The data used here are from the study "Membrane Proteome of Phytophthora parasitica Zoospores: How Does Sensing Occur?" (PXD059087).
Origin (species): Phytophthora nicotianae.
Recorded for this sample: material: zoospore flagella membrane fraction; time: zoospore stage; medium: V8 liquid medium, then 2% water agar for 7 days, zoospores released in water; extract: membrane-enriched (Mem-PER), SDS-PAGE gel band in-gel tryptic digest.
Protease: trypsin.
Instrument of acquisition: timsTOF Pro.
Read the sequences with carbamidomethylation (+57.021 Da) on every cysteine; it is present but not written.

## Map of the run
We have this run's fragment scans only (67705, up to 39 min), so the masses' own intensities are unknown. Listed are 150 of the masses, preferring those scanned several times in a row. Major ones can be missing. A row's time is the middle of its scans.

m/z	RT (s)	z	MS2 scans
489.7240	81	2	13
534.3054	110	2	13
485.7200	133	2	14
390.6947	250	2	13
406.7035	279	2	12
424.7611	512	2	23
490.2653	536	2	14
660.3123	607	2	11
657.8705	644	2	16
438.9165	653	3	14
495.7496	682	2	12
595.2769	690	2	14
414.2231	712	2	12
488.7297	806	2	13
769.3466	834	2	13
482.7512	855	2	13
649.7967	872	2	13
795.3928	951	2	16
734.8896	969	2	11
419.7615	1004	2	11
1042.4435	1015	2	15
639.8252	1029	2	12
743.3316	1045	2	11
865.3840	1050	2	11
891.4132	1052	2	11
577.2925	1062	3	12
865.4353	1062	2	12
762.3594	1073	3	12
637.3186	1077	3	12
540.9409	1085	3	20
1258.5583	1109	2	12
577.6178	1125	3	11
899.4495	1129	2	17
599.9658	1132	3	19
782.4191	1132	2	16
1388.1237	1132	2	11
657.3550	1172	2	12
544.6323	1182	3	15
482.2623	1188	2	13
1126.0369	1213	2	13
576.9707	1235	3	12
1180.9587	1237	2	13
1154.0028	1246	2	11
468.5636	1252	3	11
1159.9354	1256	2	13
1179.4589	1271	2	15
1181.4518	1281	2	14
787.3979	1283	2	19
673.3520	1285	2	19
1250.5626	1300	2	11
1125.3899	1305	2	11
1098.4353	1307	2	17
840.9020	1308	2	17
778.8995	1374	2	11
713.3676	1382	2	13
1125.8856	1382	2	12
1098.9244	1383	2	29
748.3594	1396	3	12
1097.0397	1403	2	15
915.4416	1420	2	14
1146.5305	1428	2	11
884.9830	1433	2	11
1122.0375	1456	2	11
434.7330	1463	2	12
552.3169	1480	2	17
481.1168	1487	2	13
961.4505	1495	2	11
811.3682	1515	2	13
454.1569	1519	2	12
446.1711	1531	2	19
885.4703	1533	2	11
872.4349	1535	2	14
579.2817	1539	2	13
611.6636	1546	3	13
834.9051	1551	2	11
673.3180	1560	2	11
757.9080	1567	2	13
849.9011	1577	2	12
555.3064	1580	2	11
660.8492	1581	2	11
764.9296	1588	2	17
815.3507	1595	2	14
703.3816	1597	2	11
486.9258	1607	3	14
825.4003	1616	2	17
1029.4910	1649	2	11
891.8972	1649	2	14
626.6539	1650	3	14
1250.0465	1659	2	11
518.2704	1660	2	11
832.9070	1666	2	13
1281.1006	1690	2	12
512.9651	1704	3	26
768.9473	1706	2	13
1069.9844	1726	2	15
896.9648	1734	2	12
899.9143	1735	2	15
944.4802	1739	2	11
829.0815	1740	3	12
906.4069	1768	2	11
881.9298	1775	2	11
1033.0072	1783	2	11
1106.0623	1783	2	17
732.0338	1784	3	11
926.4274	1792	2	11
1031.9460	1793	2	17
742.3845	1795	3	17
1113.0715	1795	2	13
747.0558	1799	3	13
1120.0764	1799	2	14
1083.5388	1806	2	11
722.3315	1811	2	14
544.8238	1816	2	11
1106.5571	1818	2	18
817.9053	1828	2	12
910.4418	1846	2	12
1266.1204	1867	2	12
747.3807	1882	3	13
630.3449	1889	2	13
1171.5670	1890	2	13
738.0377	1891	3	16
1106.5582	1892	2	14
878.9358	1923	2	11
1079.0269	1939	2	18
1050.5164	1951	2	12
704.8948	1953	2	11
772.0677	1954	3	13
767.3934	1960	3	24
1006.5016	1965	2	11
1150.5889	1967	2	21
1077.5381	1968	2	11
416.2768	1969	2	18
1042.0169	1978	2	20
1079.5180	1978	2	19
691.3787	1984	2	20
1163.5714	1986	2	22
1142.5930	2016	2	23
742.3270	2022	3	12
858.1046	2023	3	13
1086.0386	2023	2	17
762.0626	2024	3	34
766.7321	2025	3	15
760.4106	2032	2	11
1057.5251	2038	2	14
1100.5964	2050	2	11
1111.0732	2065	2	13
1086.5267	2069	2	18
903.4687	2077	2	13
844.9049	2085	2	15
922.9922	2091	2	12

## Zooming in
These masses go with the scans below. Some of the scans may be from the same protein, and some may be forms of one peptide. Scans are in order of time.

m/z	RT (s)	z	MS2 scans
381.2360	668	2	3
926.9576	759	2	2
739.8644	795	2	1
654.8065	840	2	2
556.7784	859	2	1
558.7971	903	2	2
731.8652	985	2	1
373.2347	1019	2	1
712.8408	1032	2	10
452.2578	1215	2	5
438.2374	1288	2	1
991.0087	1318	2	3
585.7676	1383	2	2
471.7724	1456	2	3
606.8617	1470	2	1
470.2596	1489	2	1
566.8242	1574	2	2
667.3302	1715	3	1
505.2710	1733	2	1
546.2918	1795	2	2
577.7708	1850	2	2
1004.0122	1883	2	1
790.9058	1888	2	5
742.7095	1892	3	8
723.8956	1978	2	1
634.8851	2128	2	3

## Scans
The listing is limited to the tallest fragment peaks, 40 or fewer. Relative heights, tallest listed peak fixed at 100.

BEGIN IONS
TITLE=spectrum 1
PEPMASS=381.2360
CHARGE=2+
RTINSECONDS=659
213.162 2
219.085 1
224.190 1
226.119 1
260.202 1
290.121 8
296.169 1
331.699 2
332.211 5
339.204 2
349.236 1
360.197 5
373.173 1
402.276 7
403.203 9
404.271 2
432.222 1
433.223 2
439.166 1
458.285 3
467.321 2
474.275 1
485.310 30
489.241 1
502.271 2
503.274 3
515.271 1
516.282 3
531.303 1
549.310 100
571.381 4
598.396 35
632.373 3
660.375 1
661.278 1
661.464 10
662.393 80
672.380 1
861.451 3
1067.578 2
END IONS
Likeliest peptide: VIM[Oxidation]AALK
Assignment confidence: 0.90
What each peak is: 213.162 is b2, 260.202 is y2, 290.121 is internal-M[Oxidation]AA, 331.699 is y6++, 349.236 is precursor-CH4SO++, 360.197 is b3, 402.276 is y4, 403.203 is internal-IM[Oxidation]AA, 474.275 is a5, 485.310 is y5-CH4SO, 502.271 is b5, 549.310 is y5, 598.396 is y6-CH4SO, 662.393 is y6

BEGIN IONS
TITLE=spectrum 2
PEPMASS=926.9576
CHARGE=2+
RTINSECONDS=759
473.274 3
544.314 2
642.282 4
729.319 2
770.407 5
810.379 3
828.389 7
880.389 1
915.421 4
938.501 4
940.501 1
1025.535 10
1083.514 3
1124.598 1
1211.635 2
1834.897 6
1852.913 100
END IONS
Likeliest peptide: AAAEGGNASVSPAPEAPTAGK
Assignment confidence: 0.90
What each peak is: 473.274 is y5, 544.314 is y6, 642.282 is b8, 729.319 is b9, 770.407 is y8, 810.379 is b10-H2O, 828.389 is b10, 915.421 is b11, 938.501 is y10, 1025.535 is y11, 1083.514 is b13, 1124.598 is y12, 1211.635 is y13, 1852.913 is precursor

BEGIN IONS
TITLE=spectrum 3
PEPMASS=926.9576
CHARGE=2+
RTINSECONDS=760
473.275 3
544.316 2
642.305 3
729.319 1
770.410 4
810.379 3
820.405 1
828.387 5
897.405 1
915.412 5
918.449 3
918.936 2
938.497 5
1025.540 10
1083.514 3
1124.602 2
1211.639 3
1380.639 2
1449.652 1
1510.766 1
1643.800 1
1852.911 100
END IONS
The same precursor as scan 2 and at about the same time. Recurring here: scan 2's b13, y5, y6, y8, y10, y11, y12 and y13.
Likeliest peptide: AAAEGGNASVSPAPEAPTAGK
Assignment confidence: 0.90
What each peak is: 473.275 is y5, 544.316 is y6, 729.319 is b9, 770.410 is y8, 810.379 is b10-H2O, 820.405 is y18++, 828.387 is b10, 897.405 is b11-H2O, 915.412 is b11, 918.449 is precursor-NH3++, 938.497 is y10, 1025.540 is y11, 1083.514 is b13, 1124.602 is y12, 1211.639 is y13, 1380.639 is b16, 1510.766 is y17, 1852.911 is precursor

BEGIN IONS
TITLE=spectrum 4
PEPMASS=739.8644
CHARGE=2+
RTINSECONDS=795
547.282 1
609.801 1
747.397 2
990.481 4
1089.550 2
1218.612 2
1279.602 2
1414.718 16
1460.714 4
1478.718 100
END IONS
Likeliest peptide: M[Oxidation]IEVDQSLKEDR
Assignment confidence: 0.90
What each peak is: 547.282 is y4, 609.801 is y10++, 747.397 is y6, 990.481 is y8, 1089.550 is y9, 1478.718 is precursor

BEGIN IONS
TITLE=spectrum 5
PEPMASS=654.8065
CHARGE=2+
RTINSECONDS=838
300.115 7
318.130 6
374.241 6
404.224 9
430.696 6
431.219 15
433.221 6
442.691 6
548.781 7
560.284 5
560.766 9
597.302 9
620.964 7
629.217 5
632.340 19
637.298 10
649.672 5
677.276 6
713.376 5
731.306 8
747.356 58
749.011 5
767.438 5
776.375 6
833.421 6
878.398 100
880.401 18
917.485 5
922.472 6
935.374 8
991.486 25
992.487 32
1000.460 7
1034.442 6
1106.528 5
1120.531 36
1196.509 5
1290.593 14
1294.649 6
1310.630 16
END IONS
Likeliest peptide: TSEIMDEEVQK
Assignment confidence: 0.99
What each peak is: 300.115 is b3-H2O, 318.130 is b3, 374.241 is y3, 430.696 is y7-H2O++, 431.219 is b4, 560.766 is y9++, 632.340 is y5, 677.276 is b6, 747.356 is y6, 878.398 is y7, 935.374 is b8, 991.486 is y8, 1034.442 is b9, 1120.531 is y9

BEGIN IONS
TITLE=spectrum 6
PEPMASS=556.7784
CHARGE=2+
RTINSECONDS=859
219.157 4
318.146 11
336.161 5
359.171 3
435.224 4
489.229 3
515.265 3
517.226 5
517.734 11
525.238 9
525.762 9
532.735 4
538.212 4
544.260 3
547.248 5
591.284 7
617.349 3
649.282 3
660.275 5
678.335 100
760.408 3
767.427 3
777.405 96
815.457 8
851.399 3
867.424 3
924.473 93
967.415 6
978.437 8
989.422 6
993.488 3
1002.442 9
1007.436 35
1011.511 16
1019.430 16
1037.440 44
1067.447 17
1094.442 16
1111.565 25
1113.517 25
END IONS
Likeliest peptide: TSFVSEEVSK
Assignment confidence: 0.90
What each peak is: 318.146 is b3-H2O, 336.161 is b3, 435.224 is b4, 678.335 is y6, 777.405 is y7, 924.473 is y8, 993.488 is y9-H2O, 1011.511 is y9

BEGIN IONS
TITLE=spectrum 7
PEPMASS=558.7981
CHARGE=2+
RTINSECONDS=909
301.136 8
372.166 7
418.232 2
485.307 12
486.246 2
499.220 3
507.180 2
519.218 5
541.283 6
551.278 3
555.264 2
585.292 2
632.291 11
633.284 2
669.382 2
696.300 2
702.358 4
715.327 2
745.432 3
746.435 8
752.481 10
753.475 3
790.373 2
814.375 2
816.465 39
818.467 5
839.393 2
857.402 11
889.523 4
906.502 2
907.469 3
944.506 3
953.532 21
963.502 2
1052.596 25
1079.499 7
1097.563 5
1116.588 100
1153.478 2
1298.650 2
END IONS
Likeliest peptide: YHAM[Oxidation]LPQIK
Assignment confidence: 0.99
What each peak is: 301.136 is b2, 372.166 is b3, 485.307 is y4, 632.291 is b5, 745.432 is y6, 816.465 is y7, 839.393 is b7-H2O, 857.402 is b7, 953.532 is y8, 1116.588 is precursor

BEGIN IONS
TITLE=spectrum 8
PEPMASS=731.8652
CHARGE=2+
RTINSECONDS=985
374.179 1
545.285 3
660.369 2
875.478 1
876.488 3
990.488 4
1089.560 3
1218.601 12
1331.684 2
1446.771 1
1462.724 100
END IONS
Likeliest peptide: MIEVDQSLKEDR
Assignment confidence: 0.90
What each peak is: 374.179 is b3, 545.285 is y9++, 660.369 is y5, 990.488 is y8, 1089.560 is y9, 1218.601 is y10, 1331.684 is y11, 1462.724 is precursor

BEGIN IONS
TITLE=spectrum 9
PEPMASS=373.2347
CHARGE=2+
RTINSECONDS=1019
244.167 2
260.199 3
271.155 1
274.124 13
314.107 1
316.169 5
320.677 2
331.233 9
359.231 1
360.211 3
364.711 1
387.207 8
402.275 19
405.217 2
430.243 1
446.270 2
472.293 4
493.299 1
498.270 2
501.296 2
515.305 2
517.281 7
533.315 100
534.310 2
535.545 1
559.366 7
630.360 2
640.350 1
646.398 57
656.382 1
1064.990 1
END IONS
Relative to scan 1, this peptide measures about 16.00 Da lighter. The peaks in common include that scan's y2 and y4. Moved by the same mass: that scan's y5 to 533.315, y6 to 646.398.
Likeliest peptide: VIMAALK
Assignment confidence: 0.99
What each peak is: 260.199 is y2, 274.124 is internal-MAA, 316.169 is internal-IMA, 331.233 is y3, 387.207 is internal-IMAA, 402.275 is y4, 533.315 is y5, 646.398 is y6

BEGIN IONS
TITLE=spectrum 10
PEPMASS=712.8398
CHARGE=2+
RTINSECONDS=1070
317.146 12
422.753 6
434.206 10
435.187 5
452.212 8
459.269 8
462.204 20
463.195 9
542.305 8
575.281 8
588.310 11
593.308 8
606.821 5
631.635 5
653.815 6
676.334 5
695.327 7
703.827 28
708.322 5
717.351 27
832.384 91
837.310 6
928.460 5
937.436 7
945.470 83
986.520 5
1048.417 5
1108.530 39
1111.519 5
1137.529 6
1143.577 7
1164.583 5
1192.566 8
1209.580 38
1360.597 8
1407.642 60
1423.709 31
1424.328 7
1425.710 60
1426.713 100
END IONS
Likeliest peptide: TNTYIDEEGNLR
Assignment confidence: 0.99
What each peak is: 317.146 is b3, 459.269 is y4, 462.204 is b4-H2O, 575.281 is b5-H2O, 588.310 is y5, 703.827 is precursor-H2O++, 708.322 is b6, 717.351 is y6, 832.384 is y7, 945.470 is y8, 1108.530 is y9, 1209.580 is y10

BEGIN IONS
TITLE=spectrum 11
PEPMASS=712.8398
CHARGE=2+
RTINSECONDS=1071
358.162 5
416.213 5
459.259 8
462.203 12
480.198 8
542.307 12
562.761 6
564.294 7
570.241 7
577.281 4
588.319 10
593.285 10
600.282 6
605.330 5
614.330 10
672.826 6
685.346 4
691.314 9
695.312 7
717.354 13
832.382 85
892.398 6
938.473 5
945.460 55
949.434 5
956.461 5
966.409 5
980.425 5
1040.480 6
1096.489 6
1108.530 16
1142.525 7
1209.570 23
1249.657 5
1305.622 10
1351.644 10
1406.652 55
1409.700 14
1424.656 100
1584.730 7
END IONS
The same precursor as scan 10 and at about the same time. Shared peaks include scan 10's y4, y5, y6, y7, y8, y9 and y10.
Likeliest peptide: TNTYIDEEGNLR
Assignment confidence: 0.99
What each peak is: 358.162 is internal-IDE, 459.259 is y4, 462.203 is b4-H2O, 588.319 is y5, 593.285 is b5, 717.354 is y6, 832.382 is y7, 945.460 is y8, 966.409 is b8, 1108.530 is y9, 1209.570 is y10, 1305.622 is y11-H2O

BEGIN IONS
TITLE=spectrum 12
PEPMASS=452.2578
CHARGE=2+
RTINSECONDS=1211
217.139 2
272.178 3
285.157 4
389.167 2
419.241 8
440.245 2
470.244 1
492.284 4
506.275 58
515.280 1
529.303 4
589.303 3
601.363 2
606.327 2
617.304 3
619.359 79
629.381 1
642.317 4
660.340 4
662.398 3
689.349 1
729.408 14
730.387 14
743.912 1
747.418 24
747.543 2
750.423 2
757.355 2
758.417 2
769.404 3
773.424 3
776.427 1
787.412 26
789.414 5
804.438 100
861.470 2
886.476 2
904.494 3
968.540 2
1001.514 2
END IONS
Likeliest peptide: VGQLSFPR
Assignment confidence: 0.99
What each peak is: 285.157 is b3, 419.241 is y3, 506.275 is y4, 619.359 is y5, 729.408 is y6-H2O, 730.387 is y6-NH3, 747.418 is y6, 787.412 is y7-NH3, 804.438 is y7

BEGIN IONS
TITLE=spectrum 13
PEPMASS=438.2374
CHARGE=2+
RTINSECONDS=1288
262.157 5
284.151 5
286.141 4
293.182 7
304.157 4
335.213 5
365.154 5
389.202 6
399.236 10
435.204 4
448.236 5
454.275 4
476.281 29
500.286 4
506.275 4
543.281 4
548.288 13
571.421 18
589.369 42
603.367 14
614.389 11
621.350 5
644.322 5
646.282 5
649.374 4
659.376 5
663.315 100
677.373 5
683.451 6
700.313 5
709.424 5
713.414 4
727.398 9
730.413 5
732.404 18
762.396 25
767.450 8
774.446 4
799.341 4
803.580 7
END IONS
Likeliest peptide: LVDLMER
Assignment confidence: 0.99
What each peak is: 435.204 is y3, 548.288 is y4, 663.315 is y5

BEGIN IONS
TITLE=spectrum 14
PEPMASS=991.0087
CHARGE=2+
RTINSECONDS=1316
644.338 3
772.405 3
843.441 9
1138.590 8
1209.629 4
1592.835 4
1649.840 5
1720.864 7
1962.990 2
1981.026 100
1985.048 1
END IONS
Likeliest peptide: FLAGPSAGAAPAAGAAAGDAAPAK
Assignment confidence: 0.60
What each peak is: 644.338 is b7, 772.405 is b9, 843.441 is b10, 1138.590 is y14, 1209.629 is y15, 1592.835 is y20, 1649.840 is y21, 1720.864 is y22, 1981.026 is precursor

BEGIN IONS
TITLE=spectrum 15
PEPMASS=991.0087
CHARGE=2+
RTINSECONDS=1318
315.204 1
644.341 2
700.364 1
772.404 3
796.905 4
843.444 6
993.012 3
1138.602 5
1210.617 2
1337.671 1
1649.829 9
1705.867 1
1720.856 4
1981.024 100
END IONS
Likeliest peptide: FLAGPSAGAAPAAGAAAGDAAPAK
Assignment confidence: 0.90
What each peak is: 315.204 is y3, 644.341 is b7, 700.364 is y8, 772.404 is b9, 796.905 is y20++, 843.444 is b10, 1138.602 is y14, 1210.617 is b15, 1337.671 is y17, 1649.829 is y21, 1720.856 is y22, 1981.024 is precursor

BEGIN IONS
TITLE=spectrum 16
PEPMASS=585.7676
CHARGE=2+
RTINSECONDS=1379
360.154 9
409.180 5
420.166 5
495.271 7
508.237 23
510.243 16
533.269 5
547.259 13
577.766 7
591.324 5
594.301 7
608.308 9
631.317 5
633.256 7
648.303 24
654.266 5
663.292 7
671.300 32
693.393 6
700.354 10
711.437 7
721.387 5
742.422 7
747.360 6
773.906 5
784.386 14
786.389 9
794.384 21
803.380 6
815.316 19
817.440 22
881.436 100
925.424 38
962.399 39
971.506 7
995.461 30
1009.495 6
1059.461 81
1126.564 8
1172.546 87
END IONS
Likeliest peptide: SSDPLYWM[Oxidation]R
Assignment confidence: 0.99
What each peak is: 508.237 is y3, 654.266 is y4-NH3, 663.292 is b6, 671.300 is y4, 784.386 is y5, 817.440 is y6-CH4SO, 881.436 is y6

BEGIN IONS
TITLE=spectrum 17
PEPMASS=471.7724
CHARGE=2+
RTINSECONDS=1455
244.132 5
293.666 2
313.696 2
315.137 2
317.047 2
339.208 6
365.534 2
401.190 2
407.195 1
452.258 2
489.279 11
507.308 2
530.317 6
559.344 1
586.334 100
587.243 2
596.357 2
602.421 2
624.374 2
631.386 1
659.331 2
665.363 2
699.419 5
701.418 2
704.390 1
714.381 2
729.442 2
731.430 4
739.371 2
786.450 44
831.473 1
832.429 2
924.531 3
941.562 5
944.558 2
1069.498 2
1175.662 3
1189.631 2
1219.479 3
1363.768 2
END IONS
Likeliest peptide: GVSLPGLGSR
Assignment confidence: 0.99
What each peak is: 244.132 is b3, 293.666 is y6++, 339.208 is b4-H2O, 489.279 is y5, 586.334 is y6, 624.374 is b7, 699.419 is y7, 786.450 is y8

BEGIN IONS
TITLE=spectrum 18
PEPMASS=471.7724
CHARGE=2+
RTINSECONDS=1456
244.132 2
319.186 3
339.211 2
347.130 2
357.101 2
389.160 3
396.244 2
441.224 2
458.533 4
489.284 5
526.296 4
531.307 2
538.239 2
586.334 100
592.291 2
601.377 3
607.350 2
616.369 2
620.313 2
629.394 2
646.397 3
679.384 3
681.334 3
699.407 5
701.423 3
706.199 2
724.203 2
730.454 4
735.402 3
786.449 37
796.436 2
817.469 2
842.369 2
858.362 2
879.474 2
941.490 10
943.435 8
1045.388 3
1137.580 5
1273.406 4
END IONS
Same precursor as scan 17 and at about the same time. Shared peaks include scan 17's b3, y5, y6, y7 and y8.
Likeliest peptide: GVSLPGLGSR
Assignment confidence: 0.90
What each peak is: 244.132 is b3, 339.211 is b4-H2O, 489.284 is y5, 586.334 is y6, 699.407 is y7, 786.449 is y8

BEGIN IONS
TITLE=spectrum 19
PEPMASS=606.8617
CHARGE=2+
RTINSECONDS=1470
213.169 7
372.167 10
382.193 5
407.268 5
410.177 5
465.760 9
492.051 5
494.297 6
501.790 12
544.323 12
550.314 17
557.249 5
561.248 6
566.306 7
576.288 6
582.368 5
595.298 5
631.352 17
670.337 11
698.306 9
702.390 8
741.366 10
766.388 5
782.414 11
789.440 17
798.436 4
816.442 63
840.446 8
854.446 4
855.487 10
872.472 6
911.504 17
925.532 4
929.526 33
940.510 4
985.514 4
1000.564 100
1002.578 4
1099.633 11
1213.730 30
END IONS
Likeliest peptide: IVAINASHFLK
Assignment confidence: 0.99
What each peak is: 372.167 is internal-SHF, 407.268 is y3, 494.297 is b5-NH3, 544.323 is y4, 550.314 is y10++, 582.368 is b6, 631.352 is y5, 702.390 is y6, 789.440 is b8-NH3, 798.436 is y7-H2O, 816.442 is y7, 911.504 is y8-H2O, 929.526 is y8, 1000.564 is y9, 1099.633 is y10

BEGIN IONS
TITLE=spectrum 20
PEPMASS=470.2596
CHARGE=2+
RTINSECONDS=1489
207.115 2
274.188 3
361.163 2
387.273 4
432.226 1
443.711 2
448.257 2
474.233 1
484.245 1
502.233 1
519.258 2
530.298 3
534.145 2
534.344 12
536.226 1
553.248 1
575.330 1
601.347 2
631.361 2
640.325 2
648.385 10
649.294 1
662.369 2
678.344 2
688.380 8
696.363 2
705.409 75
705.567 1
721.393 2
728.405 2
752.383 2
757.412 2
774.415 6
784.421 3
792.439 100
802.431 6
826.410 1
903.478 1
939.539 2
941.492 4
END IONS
Likeliest peptide: FSGNFLVR
Assignment confidence: 0.99
What each peak is: 207.115 is a2, 274.188 is y2, 387.273 is y3, 432.226 is internal-GNFL, 534.344 is y4, 553.248 is b5, 631.361 is y5-NH3, 648.385 is y5, 649.294 is b6-NH3, 688.380 is y6-NH3, 705.409 is y6, 792.439 is y7

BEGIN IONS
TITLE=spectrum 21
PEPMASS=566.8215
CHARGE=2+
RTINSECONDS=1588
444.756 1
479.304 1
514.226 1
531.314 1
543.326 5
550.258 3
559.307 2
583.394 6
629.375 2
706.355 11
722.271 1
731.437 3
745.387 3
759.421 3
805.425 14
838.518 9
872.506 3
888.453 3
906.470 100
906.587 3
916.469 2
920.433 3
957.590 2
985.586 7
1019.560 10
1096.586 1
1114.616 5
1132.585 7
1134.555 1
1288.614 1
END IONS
Likeliest peptide: LITVRPTGFE
Assignment confidence: 0.99
What each peak is: 550.258 is y5, 583.394 is b5, 706.355 is y6, 805.425 is y7, 838.518 is b8, 888.453 is y8-H2O, 906.470 is y8, 957.590 is a9, 985.586 is b9, 1019.560 is y9

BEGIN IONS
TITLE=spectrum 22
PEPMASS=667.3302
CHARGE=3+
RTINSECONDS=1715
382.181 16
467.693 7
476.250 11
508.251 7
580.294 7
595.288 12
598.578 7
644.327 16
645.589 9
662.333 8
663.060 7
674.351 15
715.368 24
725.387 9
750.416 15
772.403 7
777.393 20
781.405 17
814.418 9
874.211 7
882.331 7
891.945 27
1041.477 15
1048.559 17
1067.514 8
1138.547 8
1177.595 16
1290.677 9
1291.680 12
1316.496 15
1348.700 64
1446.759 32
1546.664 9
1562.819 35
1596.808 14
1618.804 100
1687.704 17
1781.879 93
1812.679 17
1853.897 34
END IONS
Likeliest peptide: FAYGDVGLEPHVAPGDDIK
Assignment confidence: 0.99
What each peak is: 382.181 is b3, 476.250 is y9++, 580.294 is y11-H2O++, 644.327 is y6, 674.351 is y13++, 715.368 is y7, 772.403 is y15-H2O++, 781.405 is y15++, 814.418 is y8, 1048.559 is y10, 1177.595 is y11, 1290.677 is y12, 1291.680 is y12 13C, 1446.759 is y14, 1618.804 is y16, 1781.879 is y17, 1853.897 is b18

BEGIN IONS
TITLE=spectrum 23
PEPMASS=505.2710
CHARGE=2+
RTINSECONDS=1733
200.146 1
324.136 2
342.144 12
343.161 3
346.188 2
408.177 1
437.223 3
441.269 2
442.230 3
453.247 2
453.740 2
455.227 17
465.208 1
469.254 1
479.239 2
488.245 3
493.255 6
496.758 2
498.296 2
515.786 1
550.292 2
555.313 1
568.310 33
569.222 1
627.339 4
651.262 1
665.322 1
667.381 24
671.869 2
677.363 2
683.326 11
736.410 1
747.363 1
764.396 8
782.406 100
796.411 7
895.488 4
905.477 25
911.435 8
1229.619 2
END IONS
Likeliest peptide: NIDAAYSKK
Assignment confidence: 0.50
What each peak is: 343.161 is b3, 496.758 is precursor-NH3++, 667.381 is y6, 764.396 is y7-H2O, 782.406 is y7, 895.488 is y8

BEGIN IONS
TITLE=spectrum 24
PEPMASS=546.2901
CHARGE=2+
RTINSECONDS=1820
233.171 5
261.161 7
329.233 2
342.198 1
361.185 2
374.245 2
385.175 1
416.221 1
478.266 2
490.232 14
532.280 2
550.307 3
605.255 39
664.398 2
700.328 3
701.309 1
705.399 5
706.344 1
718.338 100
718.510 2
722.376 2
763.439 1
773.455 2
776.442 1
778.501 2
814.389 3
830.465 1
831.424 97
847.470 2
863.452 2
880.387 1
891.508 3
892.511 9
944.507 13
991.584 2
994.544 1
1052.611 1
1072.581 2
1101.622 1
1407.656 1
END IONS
Likeliest peptide: FLILDEADR
Assignment confidence: 0.98
What each peak is: 261.161 is b2, 361.185 is y3, 374.245 is b3, 490.232 is y4, 605.255 is y5, 700.328 is y6-H2O, 701.309 is y6-NH3, 718.338 is y6, 814.389 is y7-NH3, 831.424 is y7, 944.507 is y8

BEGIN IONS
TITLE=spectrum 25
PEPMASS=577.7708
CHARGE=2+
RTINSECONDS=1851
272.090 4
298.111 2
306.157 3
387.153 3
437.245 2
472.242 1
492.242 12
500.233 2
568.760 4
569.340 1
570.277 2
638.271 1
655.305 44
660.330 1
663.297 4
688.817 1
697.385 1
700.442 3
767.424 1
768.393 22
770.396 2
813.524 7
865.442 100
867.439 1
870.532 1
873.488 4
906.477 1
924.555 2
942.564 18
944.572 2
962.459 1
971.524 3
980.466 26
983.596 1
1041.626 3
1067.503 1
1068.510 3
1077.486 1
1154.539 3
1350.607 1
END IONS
Relative to scan 16, this peptide measures about 15.99 Da lighter. Recurring here: scan 16's b6. Shifted by that mass: scan 16's y3 to 492.242, y4 to 655.305, y5 to 768.393, y6 to 865.442.
Likeliest peptide: SSDPLYWMR
Assignment confidence: 0.99
What each peak is: 272.090 is b3-H2O, 306.157 is y2, 387.153 is b4, 472.242 is a5, 492.242 is y3, 500.233 is b5, 568.760 is precursor-H2O++, 638.271 is y4-NH3, 655.305 is y4, 663.297 is b6, 768.393 is y5, 865.442 is y6, 962.459 is y7-H2O, 980.466 is y7, 1067.503 is y8, 1154.539 is precursor

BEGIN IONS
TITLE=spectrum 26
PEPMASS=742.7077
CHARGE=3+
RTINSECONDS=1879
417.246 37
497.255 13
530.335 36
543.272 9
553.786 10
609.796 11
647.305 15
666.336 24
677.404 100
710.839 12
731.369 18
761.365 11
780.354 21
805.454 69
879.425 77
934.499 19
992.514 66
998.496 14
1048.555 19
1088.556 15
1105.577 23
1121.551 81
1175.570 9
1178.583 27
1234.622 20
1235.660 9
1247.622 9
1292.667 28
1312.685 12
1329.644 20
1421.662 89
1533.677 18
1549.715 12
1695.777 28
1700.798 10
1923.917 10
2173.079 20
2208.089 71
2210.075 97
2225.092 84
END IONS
Likeliest peptide: none found

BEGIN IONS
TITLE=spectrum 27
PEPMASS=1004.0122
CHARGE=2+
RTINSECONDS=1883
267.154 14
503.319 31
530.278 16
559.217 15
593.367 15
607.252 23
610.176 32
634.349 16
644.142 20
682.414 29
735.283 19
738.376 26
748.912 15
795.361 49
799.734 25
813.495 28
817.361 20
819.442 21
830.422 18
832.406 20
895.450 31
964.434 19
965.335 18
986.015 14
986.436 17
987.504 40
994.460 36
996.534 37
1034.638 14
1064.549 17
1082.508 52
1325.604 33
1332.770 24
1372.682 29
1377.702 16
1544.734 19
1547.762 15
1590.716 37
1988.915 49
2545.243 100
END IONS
Likeliest peptide: ALLVDAVQDSTVCSLNSSK
Assignment confidence: 0.60
What each peak is: 682.414 is b7, 795.361 is y7, 1082.508 is y10, 1325.604 is y12, 1372.682 is b13

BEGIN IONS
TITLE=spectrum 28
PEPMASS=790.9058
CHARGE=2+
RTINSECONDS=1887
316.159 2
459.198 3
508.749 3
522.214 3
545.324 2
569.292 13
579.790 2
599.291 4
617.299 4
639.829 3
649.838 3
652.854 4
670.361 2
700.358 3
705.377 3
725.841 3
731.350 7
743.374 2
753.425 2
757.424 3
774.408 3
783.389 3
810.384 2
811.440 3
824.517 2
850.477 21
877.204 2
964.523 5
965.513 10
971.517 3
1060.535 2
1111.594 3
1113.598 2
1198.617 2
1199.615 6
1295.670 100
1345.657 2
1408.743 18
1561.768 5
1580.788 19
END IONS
Likeliest peptide: GDLPSFNPAIYTSAK
Assignment confidence: 0.99
What each peak is: 569.292 is y5, 599.291 is b6-H2O, 617.299 is b6, 639.829 is y12-NH3++, 731.350 is b7, 753.425 is y7, 810.384 is b8-H2O, 850.477 is y8, 964.523 is y9, 1111.594 is y10, 1198.617 is y11, 1295.670 is y12, 1345.657 is b13-H2O, 1408.743 is y13

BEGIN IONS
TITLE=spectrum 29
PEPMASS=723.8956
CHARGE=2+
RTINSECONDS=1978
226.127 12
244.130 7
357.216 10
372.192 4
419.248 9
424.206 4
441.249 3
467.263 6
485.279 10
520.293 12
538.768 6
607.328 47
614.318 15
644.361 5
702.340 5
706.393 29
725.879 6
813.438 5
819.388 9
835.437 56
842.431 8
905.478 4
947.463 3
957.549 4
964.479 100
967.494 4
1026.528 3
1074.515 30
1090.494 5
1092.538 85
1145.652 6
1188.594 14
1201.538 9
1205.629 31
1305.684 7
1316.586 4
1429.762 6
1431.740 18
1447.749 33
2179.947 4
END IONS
Likeliest peptide: no confident match
Part of the spectrum fits: GSVIQEEVSTIMR, charge 2, m/z 724.88; its peaks: 244.130 is b3, 357.216 is b4, 520.293 is y4, 614.318 is b6, 706.393 is y6, 835.437 is y7, 842.431 is b8, 964.479 is y8, 1092.538 is y9

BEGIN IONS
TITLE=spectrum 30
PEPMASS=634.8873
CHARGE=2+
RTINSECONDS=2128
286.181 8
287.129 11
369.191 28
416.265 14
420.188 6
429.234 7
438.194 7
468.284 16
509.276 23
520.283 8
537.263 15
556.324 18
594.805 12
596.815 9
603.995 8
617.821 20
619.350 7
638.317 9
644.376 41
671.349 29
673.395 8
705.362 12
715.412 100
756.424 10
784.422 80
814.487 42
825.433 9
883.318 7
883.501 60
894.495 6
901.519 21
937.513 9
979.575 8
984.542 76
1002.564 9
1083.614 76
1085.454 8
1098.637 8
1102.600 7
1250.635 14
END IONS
Likeliest peptide: unidentified

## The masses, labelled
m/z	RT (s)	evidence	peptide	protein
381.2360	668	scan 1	VIM[Oxidation]AALK	Annexin (W2I5D1)
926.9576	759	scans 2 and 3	AAAEGGNASVSPAPEAPTAGK	Electron transfer flavoprotein subunit alpha (W2P0Y4)
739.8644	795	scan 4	M[Oxidation]IEVDQSLKEDR	Protein transporter Sec61 subunit alpha isoform 2 (W2HIH0)
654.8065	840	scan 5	TSEIMDEEVQK	ATP-dependent zinc metalloprotease FTSH 8 (A0A0W8CIB5)
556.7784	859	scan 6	TSFVSEEVSK	Electron transfer flavoprotein subunit alpha (W2P0Y4)
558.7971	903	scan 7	YHAM[Oxidation]LPQIK	Annexin (W2I5D1)
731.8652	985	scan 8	MIEVDQSLKEDR	Protein transporter Sec61 subunit alpha isoform 2 (W2HIH0)
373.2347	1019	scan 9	VIMAALK	Annexin (W2I5D1)
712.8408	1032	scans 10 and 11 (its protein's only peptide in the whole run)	TNTYIDEEGNLR	Uncharacterized protein (W2GP75) (rests on one peptide)
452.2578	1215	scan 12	VGQLSFPR	ATP-dependent zinc metalloprotease FTSH 8 (A0A0W8CIB5)
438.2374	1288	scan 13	LVDLMER	RNA helicase (A0A0W8D9G7)
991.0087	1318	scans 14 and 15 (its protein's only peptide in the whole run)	FLAGPSAGAAPAAGAAAGDAAPAK	60S acidic ribosomal protein P1 (W2KQU3) (rests on one peptide)
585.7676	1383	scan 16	SSDPLYWM[Oxidation]R	Protein transporter Sec61 subunit alpha isoform 2 (W2HIH0)
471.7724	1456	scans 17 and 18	GVSLPGLGSR	ATP-dependent zinc metalloprotease FTSH 8 (A0A0W8CIB5)
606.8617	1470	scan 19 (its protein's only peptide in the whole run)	IVAINASHFLK	rRNA 2'-O-methyltransferase fibrillarin (W2I662) (rests on one peptide)
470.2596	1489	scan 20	FSGNFLVR	Protein transporter Sec61 subunit alpha isoform 2 (W2HIH0)
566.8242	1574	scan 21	LITVRPTGFE	Electron transfer flavoprotein subunit alpha (W2P0Y4)
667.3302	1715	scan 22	FAYGDVGLEPHVAPGDDIK	peptidylprolyl isomerase (W2K058)
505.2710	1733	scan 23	NIDAAYSKK (only a guess)	Annexin (W2I5D1), if the peptide is right
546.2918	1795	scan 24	FLILDEADR	RNA helicase (A0A0W8D9G7)
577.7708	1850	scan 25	SSDPLYWMR	Protein transporter Sec61 subunit alpha isoform 2 (W2HIH0)
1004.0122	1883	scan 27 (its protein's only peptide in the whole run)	ALLVDAVQDSTVCSLNSSK (uncertain)	La-related protein 4 (A0A0W8C538), if the peptide is right (rests on one peptide)
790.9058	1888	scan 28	GDLPSFNPAIYTSAK	Annexin (W2I5D1)
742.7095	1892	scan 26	unlabelled	-
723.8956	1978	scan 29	unlabelled	-
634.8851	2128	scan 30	unlabelled	-

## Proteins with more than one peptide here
- Scans 1, 7, 9 and 28: 3 peptides of Annexin (L916_18108, W2I5D1). These scans cover residues 260-281 and 387-395 of its 429 residues. Scan 23 may belong here too.
- Scans 2, 3, 6 and 21: 3 peptides of Electron transfer flavoprotein subunit alpha (L914_02295, W2P0Y4). These scans cover residues 165-174 and 176-206 of its 330 residues.
- Scans 4, 8, 16, 20 and 25: 3 peptides of Protein transporter Sec61 subunit alpha isoform 2 (L914_02622, W2HIH0). These scans cover residues 56-64, 97-108 and 311-318 of its 474 residues.
- Scans 5, 12, 17 and 18: 3 peptides of ATP-dependent zinc metalloprotease FTSH 8 (AM587_10010294, A0A0W8CIB5). These scans cover residues 263-272, 745-752 and 766-776 of its 873 residues.
- Scans 13 and 24: 2 peptides of RNA helicase (AM587_10013096, A0A0W8D9G7). These scans cover residues 238-244 and 254-262 of its 784 residues.